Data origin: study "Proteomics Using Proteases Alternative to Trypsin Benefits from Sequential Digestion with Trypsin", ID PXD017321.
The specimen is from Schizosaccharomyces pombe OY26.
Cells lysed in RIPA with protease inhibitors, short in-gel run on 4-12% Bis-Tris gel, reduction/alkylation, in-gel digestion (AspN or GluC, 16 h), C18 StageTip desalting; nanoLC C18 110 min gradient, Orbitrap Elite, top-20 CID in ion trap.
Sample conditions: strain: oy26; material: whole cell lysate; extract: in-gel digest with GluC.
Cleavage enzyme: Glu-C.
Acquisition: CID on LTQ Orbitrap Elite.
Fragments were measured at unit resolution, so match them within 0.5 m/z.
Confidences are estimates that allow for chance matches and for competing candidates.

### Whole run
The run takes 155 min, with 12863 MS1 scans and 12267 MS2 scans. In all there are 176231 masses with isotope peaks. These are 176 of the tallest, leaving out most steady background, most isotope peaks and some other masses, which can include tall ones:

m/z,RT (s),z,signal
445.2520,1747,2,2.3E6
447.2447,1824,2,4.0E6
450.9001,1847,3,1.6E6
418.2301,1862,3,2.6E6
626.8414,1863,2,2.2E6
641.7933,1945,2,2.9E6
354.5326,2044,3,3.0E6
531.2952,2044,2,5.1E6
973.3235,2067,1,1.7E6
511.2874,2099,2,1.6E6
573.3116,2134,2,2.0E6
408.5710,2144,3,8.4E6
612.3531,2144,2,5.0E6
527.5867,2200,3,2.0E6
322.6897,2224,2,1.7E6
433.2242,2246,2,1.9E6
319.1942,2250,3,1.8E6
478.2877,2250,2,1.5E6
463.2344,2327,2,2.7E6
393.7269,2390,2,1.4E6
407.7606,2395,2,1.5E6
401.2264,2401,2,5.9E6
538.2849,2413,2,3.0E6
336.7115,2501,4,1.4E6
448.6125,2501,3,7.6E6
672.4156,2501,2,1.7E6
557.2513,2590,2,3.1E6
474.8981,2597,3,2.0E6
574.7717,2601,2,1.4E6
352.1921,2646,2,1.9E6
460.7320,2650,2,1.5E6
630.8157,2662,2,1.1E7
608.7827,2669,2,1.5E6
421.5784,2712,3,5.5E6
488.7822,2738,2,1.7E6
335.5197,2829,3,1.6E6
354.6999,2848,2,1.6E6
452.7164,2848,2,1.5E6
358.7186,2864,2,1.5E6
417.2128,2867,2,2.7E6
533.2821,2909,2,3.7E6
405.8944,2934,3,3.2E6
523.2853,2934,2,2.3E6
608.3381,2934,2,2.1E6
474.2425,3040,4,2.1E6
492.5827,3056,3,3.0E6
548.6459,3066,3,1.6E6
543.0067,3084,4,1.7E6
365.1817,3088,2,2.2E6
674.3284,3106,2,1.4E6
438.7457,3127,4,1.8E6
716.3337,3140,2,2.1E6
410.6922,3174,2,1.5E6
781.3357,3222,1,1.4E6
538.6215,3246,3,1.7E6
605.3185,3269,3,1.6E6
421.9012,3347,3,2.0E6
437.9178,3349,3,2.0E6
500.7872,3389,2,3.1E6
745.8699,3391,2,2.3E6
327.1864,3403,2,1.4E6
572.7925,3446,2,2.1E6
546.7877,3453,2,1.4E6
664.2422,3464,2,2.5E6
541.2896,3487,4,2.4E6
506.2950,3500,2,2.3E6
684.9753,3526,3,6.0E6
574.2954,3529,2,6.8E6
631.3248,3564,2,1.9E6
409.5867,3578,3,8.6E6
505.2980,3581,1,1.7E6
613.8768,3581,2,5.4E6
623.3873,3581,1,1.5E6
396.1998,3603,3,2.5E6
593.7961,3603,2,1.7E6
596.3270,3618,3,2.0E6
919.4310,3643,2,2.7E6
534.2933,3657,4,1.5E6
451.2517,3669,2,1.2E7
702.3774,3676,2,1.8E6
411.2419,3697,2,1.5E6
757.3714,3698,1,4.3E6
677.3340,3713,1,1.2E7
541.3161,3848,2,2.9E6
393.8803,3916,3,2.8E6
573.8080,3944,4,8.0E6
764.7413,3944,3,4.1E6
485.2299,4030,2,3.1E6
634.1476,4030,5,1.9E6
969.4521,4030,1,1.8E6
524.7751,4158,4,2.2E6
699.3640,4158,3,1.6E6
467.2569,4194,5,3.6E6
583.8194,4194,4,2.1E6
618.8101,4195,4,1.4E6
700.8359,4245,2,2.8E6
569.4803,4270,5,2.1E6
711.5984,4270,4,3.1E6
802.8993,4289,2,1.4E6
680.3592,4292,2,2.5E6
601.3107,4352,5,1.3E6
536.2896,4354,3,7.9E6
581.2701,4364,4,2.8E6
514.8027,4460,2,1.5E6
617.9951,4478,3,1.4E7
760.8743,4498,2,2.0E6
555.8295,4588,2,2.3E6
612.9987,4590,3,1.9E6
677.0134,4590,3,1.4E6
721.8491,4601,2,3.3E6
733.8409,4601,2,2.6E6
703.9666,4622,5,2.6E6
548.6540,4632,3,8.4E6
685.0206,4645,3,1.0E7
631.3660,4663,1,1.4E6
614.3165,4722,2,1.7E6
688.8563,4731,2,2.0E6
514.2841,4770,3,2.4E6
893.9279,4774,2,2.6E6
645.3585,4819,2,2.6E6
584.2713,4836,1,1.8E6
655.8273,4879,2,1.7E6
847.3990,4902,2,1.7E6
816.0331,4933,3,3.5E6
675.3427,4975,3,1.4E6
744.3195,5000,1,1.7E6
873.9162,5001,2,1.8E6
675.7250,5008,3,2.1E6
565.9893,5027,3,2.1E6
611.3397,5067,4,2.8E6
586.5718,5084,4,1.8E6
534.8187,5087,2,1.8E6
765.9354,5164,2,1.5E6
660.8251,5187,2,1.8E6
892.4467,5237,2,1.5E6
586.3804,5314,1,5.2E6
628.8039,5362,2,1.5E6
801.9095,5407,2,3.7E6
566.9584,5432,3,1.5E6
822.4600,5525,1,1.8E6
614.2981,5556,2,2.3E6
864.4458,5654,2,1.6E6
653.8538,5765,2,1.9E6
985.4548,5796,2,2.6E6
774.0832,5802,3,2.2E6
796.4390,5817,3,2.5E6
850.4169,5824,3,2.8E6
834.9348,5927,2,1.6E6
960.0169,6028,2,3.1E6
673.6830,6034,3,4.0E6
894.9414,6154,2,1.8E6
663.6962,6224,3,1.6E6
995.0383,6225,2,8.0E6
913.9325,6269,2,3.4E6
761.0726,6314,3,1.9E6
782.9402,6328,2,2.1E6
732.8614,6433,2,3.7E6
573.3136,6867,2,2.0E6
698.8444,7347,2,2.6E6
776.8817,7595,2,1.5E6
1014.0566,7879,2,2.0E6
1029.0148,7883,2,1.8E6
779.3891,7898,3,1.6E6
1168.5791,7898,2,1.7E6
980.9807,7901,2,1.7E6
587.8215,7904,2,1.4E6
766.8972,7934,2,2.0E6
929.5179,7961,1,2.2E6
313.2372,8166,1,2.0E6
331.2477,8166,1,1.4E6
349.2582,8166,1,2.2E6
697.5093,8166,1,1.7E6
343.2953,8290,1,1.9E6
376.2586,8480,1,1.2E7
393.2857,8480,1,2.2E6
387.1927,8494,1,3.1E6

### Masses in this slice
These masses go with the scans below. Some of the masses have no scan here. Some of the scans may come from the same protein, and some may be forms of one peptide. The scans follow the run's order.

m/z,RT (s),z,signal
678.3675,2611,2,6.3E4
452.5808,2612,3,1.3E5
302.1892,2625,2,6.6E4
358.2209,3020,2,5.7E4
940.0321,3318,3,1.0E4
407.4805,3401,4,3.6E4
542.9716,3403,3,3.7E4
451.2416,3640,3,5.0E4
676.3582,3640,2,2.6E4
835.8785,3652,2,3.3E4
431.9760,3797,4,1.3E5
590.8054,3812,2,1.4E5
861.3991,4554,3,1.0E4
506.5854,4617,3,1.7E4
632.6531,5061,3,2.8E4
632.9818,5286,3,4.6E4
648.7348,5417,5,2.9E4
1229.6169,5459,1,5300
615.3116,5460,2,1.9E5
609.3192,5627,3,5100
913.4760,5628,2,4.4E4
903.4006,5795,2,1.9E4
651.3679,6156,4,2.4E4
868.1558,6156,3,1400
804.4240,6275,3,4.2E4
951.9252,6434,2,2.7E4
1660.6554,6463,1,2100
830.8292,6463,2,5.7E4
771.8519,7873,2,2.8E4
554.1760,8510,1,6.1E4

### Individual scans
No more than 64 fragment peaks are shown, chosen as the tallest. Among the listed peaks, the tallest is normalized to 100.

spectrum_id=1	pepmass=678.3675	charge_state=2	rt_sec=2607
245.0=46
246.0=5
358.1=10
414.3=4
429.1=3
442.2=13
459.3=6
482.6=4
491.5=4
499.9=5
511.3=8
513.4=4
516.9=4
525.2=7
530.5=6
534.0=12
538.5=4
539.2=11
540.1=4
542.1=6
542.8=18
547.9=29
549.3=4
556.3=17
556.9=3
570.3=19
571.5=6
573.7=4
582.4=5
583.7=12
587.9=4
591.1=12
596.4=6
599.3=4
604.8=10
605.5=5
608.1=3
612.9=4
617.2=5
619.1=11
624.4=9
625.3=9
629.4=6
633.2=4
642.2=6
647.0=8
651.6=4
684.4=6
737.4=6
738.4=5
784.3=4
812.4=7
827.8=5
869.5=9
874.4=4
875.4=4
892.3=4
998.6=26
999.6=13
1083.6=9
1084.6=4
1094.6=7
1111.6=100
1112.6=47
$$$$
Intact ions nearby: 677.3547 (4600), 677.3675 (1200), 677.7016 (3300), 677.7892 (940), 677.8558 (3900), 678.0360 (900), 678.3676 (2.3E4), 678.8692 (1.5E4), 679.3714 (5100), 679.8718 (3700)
Interpreted peaks:
y2+ 245.0
y3+ 358.1
a4+ 414.3
b4+ 442.2
b5+ 570.3
b5+ M+1 571.5
b11++ 604.8
b6+ 684.4
b7+ 812.4
b8+ 869.5
b9+ 998.6
b9+ M+1 999.6
a10+ 1083.6
b10-NH3+ 1094.6
b10+ 1111.6
b10+ M+1 1112.6
Match: ARTLKNQGELPE
ID confidence: almost certain

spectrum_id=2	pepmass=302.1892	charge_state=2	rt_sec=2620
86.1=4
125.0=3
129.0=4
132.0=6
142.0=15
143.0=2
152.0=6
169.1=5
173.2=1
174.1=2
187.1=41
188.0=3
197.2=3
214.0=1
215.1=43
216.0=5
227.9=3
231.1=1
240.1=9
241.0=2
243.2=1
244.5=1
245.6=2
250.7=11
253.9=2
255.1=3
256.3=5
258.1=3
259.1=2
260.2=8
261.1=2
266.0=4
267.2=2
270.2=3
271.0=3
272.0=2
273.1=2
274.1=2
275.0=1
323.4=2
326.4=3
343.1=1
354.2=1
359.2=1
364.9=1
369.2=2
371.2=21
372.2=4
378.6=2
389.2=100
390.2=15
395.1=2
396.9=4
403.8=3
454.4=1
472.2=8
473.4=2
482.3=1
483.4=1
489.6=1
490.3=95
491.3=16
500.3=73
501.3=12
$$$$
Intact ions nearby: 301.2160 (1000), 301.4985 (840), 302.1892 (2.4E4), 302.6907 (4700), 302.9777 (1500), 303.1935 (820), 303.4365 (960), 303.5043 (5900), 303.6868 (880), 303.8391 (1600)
Interpreted peaks: no ion series assigned
Match: unassigned

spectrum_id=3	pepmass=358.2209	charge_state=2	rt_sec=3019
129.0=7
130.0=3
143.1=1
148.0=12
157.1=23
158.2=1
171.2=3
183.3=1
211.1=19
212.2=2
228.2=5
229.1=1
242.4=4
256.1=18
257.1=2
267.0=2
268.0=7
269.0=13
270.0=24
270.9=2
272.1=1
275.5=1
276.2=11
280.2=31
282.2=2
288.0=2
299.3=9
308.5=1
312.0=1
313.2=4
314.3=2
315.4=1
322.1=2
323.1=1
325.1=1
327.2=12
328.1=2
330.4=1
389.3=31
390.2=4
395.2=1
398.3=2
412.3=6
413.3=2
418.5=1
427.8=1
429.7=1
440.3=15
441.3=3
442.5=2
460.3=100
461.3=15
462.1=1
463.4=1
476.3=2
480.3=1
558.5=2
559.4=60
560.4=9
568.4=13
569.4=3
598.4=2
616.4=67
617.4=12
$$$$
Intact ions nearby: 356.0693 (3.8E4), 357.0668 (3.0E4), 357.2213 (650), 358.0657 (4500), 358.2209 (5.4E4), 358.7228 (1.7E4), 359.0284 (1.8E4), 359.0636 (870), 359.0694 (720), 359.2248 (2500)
Interpreted peaks:
y1+ 148.0
b2+ 157.1
a3+ 228.2
b3+ 256.1
y2+ 276.2
y5++ 280.2
a4+ 299.3
b4+ 327.2
y3+ 389.3
y3+ M+1 390.2
a5+ 412.3
b5+ 440.3
b5+ M+1 441.3
y4+ 460.3
y4+ M+1 461.3
y5+ 559.4
y5+ M+1 560.4
b6+ 568.4
b6+ M+1 569.4
y6+ 616.4
y6+ M+1 617.4
Match: VGVALKE
ID confidence: almost certain

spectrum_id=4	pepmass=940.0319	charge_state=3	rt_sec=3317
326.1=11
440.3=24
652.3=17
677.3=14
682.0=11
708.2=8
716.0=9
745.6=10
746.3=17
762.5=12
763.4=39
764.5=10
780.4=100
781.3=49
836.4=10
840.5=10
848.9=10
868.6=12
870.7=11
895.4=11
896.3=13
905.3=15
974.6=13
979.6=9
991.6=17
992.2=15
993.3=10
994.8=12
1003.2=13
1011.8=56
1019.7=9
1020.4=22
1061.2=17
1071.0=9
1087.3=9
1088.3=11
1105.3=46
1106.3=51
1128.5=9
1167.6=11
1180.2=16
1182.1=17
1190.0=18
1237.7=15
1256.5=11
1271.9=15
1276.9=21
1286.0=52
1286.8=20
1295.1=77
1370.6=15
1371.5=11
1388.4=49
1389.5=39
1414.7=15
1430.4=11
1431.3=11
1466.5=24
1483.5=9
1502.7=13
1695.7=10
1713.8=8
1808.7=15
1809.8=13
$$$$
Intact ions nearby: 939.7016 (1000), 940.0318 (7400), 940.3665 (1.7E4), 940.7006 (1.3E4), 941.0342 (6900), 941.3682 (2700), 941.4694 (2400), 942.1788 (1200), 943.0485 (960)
Interpreted peaks: no ion series assigned
Match: unassigned

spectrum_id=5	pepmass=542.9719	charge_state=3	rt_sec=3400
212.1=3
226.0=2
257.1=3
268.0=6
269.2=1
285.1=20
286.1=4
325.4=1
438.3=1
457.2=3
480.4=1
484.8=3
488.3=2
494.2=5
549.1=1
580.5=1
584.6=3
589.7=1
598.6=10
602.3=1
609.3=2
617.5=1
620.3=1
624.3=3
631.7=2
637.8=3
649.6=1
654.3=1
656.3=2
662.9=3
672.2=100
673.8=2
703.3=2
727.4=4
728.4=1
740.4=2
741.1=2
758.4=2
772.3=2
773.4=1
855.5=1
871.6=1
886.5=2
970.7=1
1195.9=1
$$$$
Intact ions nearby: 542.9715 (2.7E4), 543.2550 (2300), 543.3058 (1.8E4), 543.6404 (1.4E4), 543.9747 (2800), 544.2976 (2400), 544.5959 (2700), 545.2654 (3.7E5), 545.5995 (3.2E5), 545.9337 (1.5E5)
Interpreted peaks:
a2+ 257.1
b2-NH3+ 268.0
b2+ 285.1
y4+ 457.2
b5+ 609.3
y6+ 656.3
y12-H2O++ 662.9
y12++ 672.2
y7+ 727.4
y7+ M+1 728.4
y8+ 855.5
Match: FHPQVYKAAKPLVE
ID confidence: almost certain

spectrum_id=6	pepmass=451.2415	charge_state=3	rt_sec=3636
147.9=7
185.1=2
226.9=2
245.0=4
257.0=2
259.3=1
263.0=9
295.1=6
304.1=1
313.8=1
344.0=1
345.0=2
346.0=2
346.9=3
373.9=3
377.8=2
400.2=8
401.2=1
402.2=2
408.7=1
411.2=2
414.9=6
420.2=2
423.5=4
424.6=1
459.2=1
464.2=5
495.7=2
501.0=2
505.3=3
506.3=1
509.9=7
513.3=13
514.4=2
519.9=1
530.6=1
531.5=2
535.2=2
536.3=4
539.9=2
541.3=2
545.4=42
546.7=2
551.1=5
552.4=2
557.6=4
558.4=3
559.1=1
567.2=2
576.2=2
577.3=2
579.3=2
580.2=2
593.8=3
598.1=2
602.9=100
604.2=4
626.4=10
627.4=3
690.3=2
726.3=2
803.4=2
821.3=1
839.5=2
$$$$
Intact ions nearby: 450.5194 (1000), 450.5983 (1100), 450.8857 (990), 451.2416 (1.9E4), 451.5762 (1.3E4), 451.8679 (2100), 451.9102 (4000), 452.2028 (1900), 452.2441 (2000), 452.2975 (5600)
Interpreted peaks:
y1+ 147.9
y2-H2O+ 245.0
y2+ 263.0
b4+ 400.2
b4+ M+1 401.2
b9++ 509.9
b5+ 513.3
b5+ M+1 514.4
b10-H2O++ 536.3
b10++ 545.4
b11-H2O++ 593.8
y5+ 598.1
b11++ 602.9
b6+ 626.4
b6+ M+1 627.4
y6+ 726.3
Match: KGDVILKYTADE
ID confidence: almost certain

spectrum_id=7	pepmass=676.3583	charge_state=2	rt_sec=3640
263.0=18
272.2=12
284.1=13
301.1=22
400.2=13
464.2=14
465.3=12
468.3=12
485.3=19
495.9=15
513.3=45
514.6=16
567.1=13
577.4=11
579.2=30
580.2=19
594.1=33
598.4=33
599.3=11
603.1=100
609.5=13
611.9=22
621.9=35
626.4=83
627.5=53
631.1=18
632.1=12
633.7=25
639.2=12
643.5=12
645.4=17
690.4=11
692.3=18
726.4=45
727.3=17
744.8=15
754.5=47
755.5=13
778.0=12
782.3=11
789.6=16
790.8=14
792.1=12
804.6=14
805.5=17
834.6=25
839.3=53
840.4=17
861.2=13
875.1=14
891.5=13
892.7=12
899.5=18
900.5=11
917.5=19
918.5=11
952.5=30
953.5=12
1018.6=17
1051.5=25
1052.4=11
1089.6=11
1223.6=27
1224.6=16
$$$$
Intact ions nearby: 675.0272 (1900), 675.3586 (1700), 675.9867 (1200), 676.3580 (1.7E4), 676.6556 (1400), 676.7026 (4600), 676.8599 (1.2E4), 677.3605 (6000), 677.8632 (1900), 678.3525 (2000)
The same neutral mass as scan 6, at another charge and at about the same time. Shared peaks include that scan's b4+, b5+, b6+, b11++, y2+, y5+ and y6+.
Interpreted peaks:
y2+ 263.0
b3-NH3+ 284.1
b3+ 301.1
b4+ 400.2
a5+ 485.3
b5+ 513.3
y5+ 598.4
y5+ M+1 599.3
b11++ 603.1
b6+ 626.4
y6+ 726.4
y6+ M+1 727.3
b7+ 754.5
b7+ M+1 755.5
y7+ 839.3
y7+ M+1 840.4
b8-H2O+ 899.5
b8+ 917.5
b8+ M+1 918.5
y8+ 952.5
y8+ M+1 953.5
b9+ 1018.6
y9+ 1051.5
y9+ M+1 1052.4
b10+ 1089.6
y11+ 1223.6
y11+ M+1 1224.6
Match: KGDVILKYTADE
ID confidence: almost certain

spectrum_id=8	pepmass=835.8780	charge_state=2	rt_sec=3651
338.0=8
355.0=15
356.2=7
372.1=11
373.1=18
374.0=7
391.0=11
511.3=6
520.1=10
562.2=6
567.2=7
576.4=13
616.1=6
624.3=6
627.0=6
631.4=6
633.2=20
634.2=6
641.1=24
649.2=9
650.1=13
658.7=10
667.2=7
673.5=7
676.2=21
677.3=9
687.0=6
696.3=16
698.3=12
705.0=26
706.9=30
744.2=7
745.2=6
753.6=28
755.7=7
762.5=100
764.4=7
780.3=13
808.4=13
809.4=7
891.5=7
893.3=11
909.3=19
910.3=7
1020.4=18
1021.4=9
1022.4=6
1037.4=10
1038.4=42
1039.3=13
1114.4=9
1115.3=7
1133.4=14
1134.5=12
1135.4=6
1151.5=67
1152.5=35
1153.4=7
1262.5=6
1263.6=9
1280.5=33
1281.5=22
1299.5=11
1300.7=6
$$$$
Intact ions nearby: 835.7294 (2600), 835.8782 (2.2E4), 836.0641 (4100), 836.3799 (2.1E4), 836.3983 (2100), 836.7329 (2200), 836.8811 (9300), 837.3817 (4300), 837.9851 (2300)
Interpreted peaks:
b3-NH3+ 355.0
b3+ 372.1
y3-H2O+ 373.1
y3+ 391.0
y4+ 520.1
b10++ 576.4
y5-NH3+ 616.1
y5+ 633.2
y5+ M+1 634.2
y11++ 650.1
b6-H2O+ 676.2
b12++ 705.0
y12++ 706.9
y6-H2O+ 744.2
b13++ 762.5
y13++ 764.4
a7+ 780.3
b7+ 808.4
b7+ M+1 809.4
b8+ 909.3
b8+ M+1 910.3
b9-H2O+ 1020.4
b9-H2O+ M+1 1021.4
b9+ 1038.4
b9+ M+1 1039.3
y9+ 1114.4
y9+ M+1 1115.3
b10-H2O+ 1133.4
b10+ 1151.5
b10+ M+1 1152.5
b11-H2O+ 1262.5
b11-NH3+ 1263.6
b11+ 1280.5
b11+ M+1 1281.5
y11+ 1299.5
y11+ M+1 1300.7
Match: (+42.01)-TDIGKHNTEIEQDE
ID confidence: almost certain

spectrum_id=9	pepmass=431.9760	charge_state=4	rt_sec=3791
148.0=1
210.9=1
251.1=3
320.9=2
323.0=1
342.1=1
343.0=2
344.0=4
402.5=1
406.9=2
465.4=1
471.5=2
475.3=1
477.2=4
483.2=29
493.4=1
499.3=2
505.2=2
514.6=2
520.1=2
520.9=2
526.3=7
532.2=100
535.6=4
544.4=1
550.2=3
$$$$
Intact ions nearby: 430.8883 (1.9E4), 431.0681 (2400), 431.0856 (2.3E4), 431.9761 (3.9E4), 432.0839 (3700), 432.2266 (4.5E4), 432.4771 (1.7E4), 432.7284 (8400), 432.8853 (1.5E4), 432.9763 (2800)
Interpreted peaks:
b9++ 532.2
y5+ 550.2
Match: LPLFFETTLLMPSSE
ID confidence: about even
Other contenders: VLNVGPNMLSVGEAPVE - less likely
Another sequence also explains some of the peaks.

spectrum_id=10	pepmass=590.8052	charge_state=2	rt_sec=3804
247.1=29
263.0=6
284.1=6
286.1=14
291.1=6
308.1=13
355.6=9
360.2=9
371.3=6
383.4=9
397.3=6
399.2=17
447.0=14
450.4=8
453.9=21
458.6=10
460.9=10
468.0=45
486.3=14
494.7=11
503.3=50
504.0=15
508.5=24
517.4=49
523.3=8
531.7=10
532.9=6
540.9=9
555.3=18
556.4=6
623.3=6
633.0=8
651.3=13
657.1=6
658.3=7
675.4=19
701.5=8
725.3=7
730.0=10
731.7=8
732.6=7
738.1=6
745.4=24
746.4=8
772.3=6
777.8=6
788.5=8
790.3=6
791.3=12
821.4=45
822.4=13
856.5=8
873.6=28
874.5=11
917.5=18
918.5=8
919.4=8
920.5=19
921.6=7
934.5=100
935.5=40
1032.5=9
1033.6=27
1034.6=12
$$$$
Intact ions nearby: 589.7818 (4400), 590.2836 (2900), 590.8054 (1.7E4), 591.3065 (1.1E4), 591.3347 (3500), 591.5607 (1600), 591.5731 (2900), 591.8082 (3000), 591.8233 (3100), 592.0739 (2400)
Interpreted peaks:
y2+ 247.1
b2-NH3+ 291.1
b2+ 308.1
y3+ 360.2
b8++ 468.0
y9++ or b9++ 517.4
b4+ 523.3
a5+ 623.3
b5+ 651.3
y6+ 658.3
y7+ 745.4
y7+ M+1 746.4
b7+ 821.4
b7+ M+1 822.4
y8-NH3+ 856.5
y8+ 873.6
y8+ M+1 874.5
b8-NH3+ 917.5
b8-NH3+ M+1 918.5
b8+ 934.5
b8+ M+1 935.5
y9+ or b9+ 1033.6
Match: FC(+57.02)QSKGIIVE
ID confidence: almost certain

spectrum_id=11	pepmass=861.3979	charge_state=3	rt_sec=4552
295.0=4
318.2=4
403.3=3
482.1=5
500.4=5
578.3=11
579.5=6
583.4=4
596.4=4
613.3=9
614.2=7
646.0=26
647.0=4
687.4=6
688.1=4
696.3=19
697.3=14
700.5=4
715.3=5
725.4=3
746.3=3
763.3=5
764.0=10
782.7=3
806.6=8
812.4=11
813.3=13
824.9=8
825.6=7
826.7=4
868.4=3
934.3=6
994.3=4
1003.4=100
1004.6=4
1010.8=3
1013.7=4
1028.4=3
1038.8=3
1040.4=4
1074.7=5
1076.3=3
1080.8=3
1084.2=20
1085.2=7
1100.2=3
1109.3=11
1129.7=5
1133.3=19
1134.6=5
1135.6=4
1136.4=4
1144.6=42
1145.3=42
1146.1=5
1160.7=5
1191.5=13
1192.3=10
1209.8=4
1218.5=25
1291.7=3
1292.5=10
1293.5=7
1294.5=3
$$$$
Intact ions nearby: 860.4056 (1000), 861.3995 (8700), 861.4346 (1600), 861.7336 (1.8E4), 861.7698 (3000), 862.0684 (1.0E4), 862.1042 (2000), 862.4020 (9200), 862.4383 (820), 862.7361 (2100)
Interpreted peaks:
y2+ 295.0
y5+ 578.3
b11++ 646.0
b12++ 696.3
b22+++ 812.4
b14++ 824.9
y9+ 934.3
b18++ 1003.4
b20++ 1109.3
b21++ 1144.6
y21++ 1160.7
y11+ or b10+ 1191.5
b22++ 1218.5
y12+ 1292.5
y12+ M+1 1293.5
Match: VYDNKSNRTLVTPC(+57.02)SPGDPDAFE
ID confidence: highly likely

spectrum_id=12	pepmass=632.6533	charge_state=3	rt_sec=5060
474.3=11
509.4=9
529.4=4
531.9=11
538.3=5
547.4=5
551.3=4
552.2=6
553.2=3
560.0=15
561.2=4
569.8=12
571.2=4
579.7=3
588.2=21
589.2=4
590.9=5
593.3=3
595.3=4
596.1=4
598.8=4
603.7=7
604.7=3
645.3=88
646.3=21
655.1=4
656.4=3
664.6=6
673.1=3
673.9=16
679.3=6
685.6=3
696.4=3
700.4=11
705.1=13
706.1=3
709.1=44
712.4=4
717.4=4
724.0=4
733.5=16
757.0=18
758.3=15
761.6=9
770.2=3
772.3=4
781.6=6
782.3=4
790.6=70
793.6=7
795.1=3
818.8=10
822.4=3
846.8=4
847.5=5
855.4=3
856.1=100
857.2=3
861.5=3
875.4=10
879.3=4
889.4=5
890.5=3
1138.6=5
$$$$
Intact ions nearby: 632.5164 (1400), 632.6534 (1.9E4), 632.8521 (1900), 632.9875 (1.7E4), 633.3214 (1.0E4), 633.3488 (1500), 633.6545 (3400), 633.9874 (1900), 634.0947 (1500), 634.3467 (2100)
Interpreted peaks:
y4+ 474.3
y9++ 509.4
y10++ 560.0
b10++ 569.8
y5+ 588.2
y5+ M+1 589.2
y6+ 645.3
y6+ M+1 646.3
b6+ 679.3
y13++ 709.1
y7+ 758.3
y14++ 790.6
b15++ 818.8
y15++ 856.1
b16++ 875.4
b8+ 879.3
y8+ 889.4
y8+ M+1 890.5
b10+ 1138.6
Match: GQMYAQVTKMLGNGRIE
ID confidence: almost certain

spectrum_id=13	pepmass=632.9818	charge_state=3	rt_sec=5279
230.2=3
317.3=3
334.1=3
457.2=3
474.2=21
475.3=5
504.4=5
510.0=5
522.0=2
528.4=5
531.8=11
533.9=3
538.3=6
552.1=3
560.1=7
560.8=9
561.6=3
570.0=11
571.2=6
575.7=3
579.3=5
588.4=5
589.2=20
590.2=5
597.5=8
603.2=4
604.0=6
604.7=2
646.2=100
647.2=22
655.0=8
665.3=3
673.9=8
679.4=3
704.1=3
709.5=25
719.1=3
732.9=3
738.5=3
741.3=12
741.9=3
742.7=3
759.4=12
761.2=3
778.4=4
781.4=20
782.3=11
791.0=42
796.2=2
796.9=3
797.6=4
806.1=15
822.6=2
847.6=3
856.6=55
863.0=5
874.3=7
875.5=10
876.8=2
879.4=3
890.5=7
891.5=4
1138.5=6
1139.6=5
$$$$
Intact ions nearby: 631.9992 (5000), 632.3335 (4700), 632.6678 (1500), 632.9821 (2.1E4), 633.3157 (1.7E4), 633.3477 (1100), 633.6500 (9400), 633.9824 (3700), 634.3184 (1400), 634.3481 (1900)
Against scan 12, the neutral mass is about 0.99 Da heavier. Recurring here: scan 12's b8+, b10+, b10++, b16++, y4+, y13++, y14++ and y15++.
Interpreted peaks:
y4-NH3+ 457.2
y4+ 474.2
y4+ M+1 475.3
b10++ 570.0
y5+ 589.2
y5+ M+1 590.2
y6+ 646.2
y6+ M+1 647.2
y12++ 673.9
y13++ 709.5
b14++ or y7-H2O+ 741.3
y7+ 759.4
b7+ 778.4
y14++ 791.0
y15++ 856.6
b16++ 875.5
b8+ 879.4
y8+ 890.5
y8+ M+1 891.5
b10+ 1138.5
b10+ M+1 1139.6
Match: GQMYAQVTKMLGN(+0.98)GRIE
ID confidence: highly likely

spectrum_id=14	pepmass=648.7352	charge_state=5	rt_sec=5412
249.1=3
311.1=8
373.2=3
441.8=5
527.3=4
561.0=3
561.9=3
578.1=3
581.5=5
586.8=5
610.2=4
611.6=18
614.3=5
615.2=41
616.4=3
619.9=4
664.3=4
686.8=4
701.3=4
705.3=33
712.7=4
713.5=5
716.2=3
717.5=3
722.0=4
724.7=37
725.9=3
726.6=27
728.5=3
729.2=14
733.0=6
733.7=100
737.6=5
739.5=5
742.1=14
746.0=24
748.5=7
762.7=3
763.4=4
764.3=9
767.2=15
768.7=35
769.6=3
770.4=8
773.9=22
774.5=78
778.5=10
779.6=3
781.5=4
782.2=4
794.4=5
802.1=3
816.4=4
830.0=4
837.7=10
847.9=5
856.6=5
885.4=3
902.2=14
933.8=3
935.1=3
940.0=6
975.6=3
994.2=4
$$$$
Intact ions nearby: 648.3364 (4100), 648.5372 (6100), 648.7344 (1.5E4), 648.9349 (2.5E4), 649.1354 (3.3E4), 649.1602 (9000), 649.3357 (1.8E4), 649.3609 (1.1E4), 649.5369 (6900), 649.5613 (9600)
Interpreted peaks: no ion series assigned
Match: no reliable match

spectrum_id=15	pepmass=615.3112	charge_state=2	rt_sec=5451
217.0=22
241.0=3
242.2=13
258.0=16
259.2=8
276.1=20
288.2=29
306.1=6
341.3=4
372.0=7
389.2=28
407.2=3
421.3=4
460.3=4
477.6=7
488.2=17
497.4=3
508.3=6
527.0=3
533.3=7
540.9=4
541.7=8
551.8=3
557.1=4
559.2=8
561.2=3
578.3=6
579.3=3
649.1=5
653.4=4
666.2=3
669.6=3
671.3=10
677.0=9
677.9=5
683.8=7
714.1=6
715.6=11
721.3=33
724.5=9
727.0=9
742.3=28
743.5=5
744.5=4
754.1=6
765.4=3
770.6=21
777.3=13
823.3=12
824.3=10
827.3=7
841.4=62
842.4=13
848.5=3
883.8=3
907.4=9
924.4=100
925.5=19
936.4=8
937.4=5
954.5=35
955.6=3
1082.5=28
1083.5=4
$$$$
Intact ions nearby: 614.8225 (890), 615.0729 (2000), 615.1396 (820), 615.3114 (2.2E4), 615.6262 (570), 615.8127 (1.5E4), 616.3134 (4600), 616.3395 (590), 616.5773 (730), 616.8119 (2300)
Interpreted peaks:
b2-H2O+ 217.0
y2-H2O+ 258.0
y2+ 276.1
b3-H2O+ 288.2
b3+ 306.1
y3+ 389.2
b5+ 460.3
y4+ 488.2
b6+ 557.1
y5+ 559.2
b7-H2O+ 653.4
b7+ 671.3
b8+ 742.3
b9-H2O+ 823.3
y8+ 827.3
b9+ 841.4
b9+ M+1 842.4
y9-NH3+ 907.4
y9+ 924.4
y9+ M+1 925.5
b10-H2O+ 936.4
b10+ 954.5
b10+ M+1 955.6
y11+ or b11+ 1082.5
Match: FSAPGPNAVLQE
ID confidence: almost certain

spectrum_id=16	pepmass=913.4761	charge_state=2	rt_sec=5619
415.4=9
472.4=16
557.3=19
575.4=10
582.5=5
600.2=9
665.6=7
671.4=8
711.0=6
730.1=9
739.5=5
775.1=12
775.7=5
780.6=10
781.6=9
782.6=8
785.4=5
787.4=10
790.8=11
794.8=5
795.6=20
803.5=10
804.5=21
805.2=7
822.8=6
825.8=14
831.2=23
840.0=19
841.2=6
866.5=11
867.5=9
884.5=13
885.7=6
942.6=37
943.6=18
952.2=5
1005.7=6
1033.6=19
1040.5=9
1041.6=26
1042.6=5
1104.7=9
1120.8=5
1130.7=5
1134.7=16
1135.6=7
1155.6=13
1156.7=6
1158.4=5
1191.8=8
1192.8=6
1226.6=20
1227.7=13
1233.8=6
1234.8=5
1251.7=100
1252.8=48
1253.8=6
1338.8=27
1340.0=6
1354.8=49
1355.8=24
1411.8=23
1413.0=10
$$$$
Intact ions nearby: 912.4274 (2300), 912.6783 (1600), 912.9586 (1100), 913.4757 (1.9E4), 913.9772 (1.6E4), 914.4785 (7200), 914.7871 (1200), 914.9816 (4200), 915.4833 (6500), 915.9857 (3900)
Interpreted peaks:
y4+ 415.4
y5+ 472.4
b6-H2O+ 557.3
b6+ 575.4
y6-H2O+ 582.5
y6+ 600.2
y7+ 671.4
y15++ 775.1
b8+ 785.4
y16++ 803.5
b16++ 804.5
b17++ 840.0
b9-H2O+ 866.5
b9+ 884.5
y9+ 942.6
y9+ M+1 943.6
b10+ 1040.5
y10+ 1041.6
y10+ M+1 1042.6
b11+ 1155.6
b11+ M+1 1156.7
b12+ 1226.6
b12+ M+1 1227.7
y12-H2O+ 1233.8
y12+ 1251.7
y12+ M+1 1252.8
y13+ 1338.8
y13+ M+1 1340.0
b13+ 1354.8
b13+ M+1 1355.8
b14+ 1411.8
b14+ M+1 1413.0
Match: GYGPLSPLVRDAQGPVAE
ID confidence: almost certain

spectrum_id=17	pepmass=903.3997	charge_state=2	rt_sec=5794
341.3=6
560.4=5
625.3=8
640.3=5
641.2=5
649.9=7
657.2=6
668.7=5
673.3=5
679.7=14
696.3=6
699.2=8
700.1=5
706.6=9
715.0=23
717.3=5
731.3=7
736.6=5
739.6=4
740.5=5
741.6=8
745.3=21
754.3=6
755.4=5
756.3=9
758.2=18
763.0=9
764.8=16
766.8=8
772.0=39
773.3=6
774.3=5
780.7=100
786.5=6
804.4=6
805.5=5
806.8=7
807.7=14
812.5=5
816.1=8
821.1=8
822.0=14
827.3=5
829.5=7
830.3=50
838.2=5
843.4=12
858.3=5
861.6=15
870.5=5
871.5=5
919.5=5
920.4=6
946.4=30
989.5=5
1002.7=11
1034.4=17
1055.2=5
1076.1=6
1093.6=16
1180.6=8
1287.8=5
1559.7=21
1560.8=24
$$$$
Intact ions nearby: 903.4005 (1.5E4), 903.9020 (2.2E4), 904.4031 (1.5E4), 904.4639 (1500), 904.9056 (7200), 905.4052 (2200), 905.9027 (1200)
Interpreted peaks:
y5+ 560.4
y6-H2O+ 657.2
b6-H2O+ 673.3
y7-H2O+ 754.3
b14++ 780.7
b7-H2O+ 786.5
b7+ 804.4
b15++ 830.3
y8-NH3+ 870.5
b8+ 919.5
y9+ 1002.7
b9+ 1034.4
b14+ 1559.7
b14+ M+1 1560.8
Match: AMMEDLLDDPDKNAVE
ID confidence: highly likely

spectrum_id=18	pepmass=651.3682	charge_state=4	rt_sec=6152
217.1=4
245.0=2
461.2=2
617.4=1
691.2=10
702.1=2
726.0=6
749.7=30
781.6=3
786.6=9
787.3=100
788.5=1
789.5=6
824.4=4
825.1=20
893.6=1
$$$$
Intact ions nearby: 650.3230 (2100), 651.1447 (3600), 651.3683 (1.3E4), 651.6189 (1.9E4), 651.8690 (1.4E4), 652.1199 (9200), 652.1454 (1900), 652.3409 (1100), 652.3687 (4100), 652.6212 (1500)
Interpreted peaks:
a2+ 217.1
b2+ 245.0
y13++ 691.2
y20+++ 702.1
y24+++ 824.4
y8+ 893.6
Match: MLIAAMGPKIPVPAYGVGTALFKKE
ID confidence: highly likely

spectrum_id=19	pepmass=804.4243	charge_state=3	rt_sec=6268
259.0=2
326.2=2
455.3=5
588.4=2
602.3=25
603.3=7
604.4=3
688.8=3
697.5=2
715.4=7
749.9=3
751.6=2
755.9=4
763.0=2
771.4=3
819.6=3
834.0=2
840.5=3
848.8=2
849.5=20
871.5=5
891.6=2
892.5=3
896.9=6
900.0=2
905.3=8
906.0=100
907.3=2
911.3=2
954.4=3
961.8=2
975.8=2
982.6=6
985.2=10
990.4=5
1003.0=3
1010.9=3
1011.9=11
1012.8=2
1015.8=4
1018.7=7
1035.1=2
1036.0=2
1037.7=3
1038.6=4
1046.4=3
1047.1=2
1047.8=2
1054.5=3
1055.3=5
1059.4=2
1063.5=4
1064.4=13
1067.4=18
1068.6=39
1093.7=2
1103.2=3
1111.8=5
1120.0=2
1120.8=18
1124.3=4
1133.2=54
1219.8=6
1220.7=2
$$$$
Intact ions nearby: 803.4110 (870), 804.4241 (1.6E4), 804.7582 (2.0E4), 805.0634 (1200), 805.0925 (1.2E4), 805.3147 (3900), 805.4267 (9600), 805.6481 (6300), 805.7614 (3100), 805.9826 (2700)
Interpreted peaks:
y5+ 602.3
y5+ M+1 603.3
y6+ 715.4
y7+ 871.5
b18++ 905.3
b20++ 1011.9
y19++ 1035.1
y20++ 1063.5
b12+ 1093.7
y10+ 1219.8
y10+ M+1 1220.7
Match: TALGTGLVHSVGVSNFRIPDLEE
ID confidence: almost certain

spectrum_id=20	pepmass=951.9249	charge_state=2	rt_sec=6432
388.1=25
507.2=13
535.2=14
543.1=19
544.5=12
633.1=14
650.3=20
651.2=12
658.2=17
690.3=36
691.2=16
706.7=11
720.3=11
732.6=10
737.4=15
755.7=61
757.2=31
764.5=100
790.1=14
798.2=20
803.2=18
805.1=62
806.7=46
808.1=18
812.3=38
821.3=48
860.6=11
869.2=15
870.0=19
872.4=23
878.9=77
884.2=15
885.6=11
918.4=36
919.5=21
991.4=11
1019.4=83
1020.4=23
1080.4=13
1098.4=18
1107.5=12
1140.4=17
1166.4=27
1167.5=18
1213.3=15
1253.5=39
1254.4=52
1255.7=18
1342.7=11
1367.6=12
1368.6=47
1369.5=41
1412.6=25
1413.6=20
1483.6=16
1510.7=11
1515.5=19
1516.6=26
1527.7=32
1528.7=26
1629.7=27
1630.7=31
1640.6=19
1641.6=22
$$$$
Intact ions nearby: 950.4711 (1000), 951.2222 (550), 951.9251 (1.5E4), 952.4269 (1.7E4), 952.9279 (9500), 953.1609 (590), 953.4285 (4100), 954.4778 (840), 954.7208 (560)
Interpreted peaks:
b3+ 388.1
a4+ 507.2
b4+ 535.2
b5-NH3+ 633.1
b5+ 650.3
y6+ 690.3
y6+ M+1 691.2
b12++ 706.7
b6-NH3+ 720.3
b13++ 764.5
y7+ 805.1
b14++ 821.3
b7+ 884.2
y8+ 918.4
y8+ M+1 919.5
y9+ 1019.4
y9+ M+1 1020.4
b9-H2O+ 1080.4
b9+ 1098.4
y10+ 1166.4
y10+ M+1 1167.5
b10+ 1213.3
y11+ 1253.5
y12+ 1368.6
y12+ M+1 1369.5
b12+ 1412.6
b12+ M+1 1413.6
y13+ 1515.5
b13+ 1527.7
b13+ M+1 1528.7
y14+ 1629.7
y14+ M+1 1630.7
b14+ 1640.6
b14+ M+1 1641.6
Match: C(+57.02)LNFDSFTLDKADIDE
ID confidence: almost certain

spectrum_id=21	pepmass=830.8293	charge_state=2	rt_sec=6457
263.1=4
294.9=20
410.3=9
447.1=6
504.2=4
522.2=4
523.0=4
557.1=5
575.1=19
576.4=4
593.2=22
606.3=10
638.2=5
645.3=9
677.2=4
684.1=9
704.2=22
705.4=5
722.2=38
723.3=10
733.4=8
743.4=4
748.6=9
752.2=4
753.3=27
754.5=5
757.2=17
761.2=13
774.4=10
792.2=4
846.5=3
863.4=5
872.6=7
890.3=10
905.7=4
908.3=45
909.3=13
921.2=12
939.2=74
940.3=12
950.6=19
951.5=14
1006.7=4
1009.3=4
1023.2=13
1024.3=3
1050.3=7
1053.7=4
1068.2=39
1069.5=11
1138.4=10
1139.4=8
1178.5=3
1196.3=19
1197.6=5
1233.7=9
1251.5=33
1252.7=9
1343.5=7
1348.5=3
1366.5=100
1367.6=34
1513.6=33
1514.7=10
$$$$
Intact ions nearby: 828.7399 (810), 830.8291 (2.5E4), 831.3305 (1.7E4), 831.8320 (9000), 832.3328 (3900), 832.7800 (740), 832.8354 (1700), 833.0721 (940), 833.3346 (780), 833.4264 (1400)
Interpreted peaks:
y2+ 294.9
y3+ 410.3
b4-H2O+ 447.1
b5-H2O+ 504.2
b5+ 522.2
y4+ 523.0
b6-H2O+ 575.1
b6+ 593.2
y5+ 638.2
b7-H2O+ 704.2
b7+ 722.2
b7+ M+1 723.3
y6+ 753.3
b8-H2O+ 761.2
b9-H2O+ 890.3
b9+ 908.3
b9+ M+1 909.3
y8-H2O+ 921.2
y8+ 939.2
y8+ M+1 940.3
b10+ 1023.2
b10+ M+1 1024.3
y9-H2O+ 1050.3
y9+ 1068.2
b11+ 1138.4
y11-H2O+ 1178.5
y11+ 1196.3
b12+ 1251.5
y12+ 1343.5
b13-H2O+ 1348.5
b13+ 1366.5
b13+ M+1 1367.6
b14+ 1513.6
b14+ M+1 1514.7
Match: TDTFGAEGEDDLDFE
ID confidence: almost certain

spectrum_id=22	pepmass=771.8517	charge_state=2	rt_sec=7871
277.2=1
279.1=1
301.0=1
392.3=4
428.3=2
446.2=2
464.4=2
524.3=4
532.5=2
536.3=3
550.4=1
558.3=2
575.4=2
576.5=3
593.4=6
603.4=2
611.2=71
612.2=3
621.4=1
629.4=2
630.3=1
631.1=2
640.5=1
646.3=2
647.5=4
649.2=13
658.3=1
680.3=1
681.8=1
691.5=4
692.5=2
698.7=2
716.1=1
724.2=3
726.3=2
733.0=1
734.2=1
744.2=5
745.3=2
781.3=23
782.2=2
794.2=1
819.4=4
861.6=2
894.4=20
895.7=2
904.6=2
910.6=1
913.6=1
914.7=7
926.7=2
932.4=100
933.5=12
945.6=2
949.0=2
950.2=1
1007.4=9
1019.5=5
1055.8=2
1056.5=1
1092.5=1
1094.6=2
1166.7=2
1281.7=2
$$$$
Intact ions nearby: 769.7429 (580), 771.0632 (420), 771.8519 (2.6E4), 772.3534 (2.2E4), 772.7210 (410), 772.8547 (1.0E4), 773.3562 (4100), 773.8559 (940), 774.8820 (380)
Interpreted peaks:
y5+ 524.3
b5+ 536.3
y6-H2O+ 593.4
y6+ 611.2
y6+ M+1 612.2
b6+ 649.2
y7+ 724.2
b7-H2O+ 744.2
b7-H2O+ M+1 745.3
y8+ 781.3
y8+ M+1 782.2
b8+ 819.4
y9+ 894.4
b9+ 932.4
b9+ M+1 933.5
y10+ 1007.4
b10+ 1019.5
b11+ 1166.7
b12+ 1281.7
Match: AADDYLLGLSFDGGE
ID confidence: almost certain

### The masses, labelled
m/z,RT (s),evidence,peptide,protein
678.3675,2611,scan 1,ARTLKNQGELPE,tif11
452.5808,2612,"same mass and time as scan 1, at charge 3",ARTLKNQGELPE,tif11
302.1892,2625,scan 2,unassigned,-
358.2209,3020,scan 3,VGVALKE,SPAC19G12.09
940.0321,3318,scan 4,unassigned,-
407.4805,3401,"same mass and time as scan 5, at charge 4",FHPQVYKAAKPLVE,SPAC19G12.09
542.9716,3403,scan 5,FHPQVYKAAKPLVE,SPAC19G12.09
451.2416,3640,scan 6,KGDVILKYTADE,tif11
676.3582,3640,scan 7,KGDVILKYTADE,tif11
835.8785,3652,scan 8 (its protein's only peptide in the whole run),(+42.01)-TDIGKHNTEIEQDE,SPAC644.13c (rests on one peptide)
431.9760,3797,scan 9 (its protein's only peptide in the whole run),LPLFFETTLLMPSSE (only a guess),"fnx1, if the peptide is right (rests on one peptide)"
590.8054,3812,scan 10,FC(+57.02)QSKGIIVE,SPAC19G12.09
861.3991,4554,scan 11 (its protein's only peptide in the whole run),VYDNKSNRTLVTPC(+57.02)SPGDPDAFE,vps4 (rests on one peptide)
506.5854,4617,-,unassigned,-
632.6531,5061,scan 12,GQMYAQVTKMLGNGRIE,tif11
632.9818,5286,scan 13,GQMYAQVTKMLGN(+0.98)GRIE,tif11
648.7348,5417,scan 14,unassigned,-
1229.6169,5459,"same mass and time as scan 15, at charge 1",FSAPGPNAVLQE,SPBC1E8.05
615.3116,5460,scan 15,FSAPGPNAVLQE,SPBC1E8.05
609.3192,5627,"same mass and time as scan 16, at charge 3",GYGPLSPLVRDAQGPVAE,SPAC19G12.09
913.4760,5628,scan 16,GYGPLSPLVRDAQGPVAE,SPAC19G12.09
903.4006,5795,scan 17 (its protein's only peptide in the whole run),AMMEDLLDDPDKNAVE,SPCC825.01 (rests on one peptide)
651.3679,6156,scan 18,MLIAAMGPKIPVPAYGVGTALFKKE,SPAC19G12.09
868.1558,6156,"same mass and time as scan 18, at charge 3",MLIAAMGPKIPVPAYGVGTALFKKE,SPAC19G12.09
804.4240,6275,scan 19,TALGTGLVHSVGVSNFRIPDLEE,SPAC19G12.09
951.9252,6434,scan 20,C(+57.02)LNFDSFTLDKADIDE,SPAC19G12.09
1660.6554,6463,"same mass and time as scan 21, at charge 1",TDTFGAEGEDDLDFE,tif11
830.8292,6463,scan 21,TDTFGAEGEDDLDFE,tif11
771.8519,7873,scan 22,AADDYLLGLSFDGGE,SPBC1E8.05
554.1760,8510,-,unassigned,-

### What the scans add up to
- Scans 1, 6, 7, 12, 13 and 21: 4 peptides of Eukaryotic translation initiation factor 1A (tif11, P55877). These scans cover residues 32-48, 88-111 and 118-132 of its 138 residues.
- Scans 3, 5, 10, 16, 18, 19 and 20: 7 peptides of NAD/NADP-dependent indole-3-acetaldehyde reductase (SPAC19G12.09, O13848). These scans cover residues 1-25, 60-66, 130-152, 168-209 and 250-265 of its 284 residues.
- Scans 15 and 22: 2 peptides of Uncharacterized serine-rich protein C1E8.05 (SPBC1E8.05, O42970). These scans cover residues 20-31 and 86-100 of its 317 residues.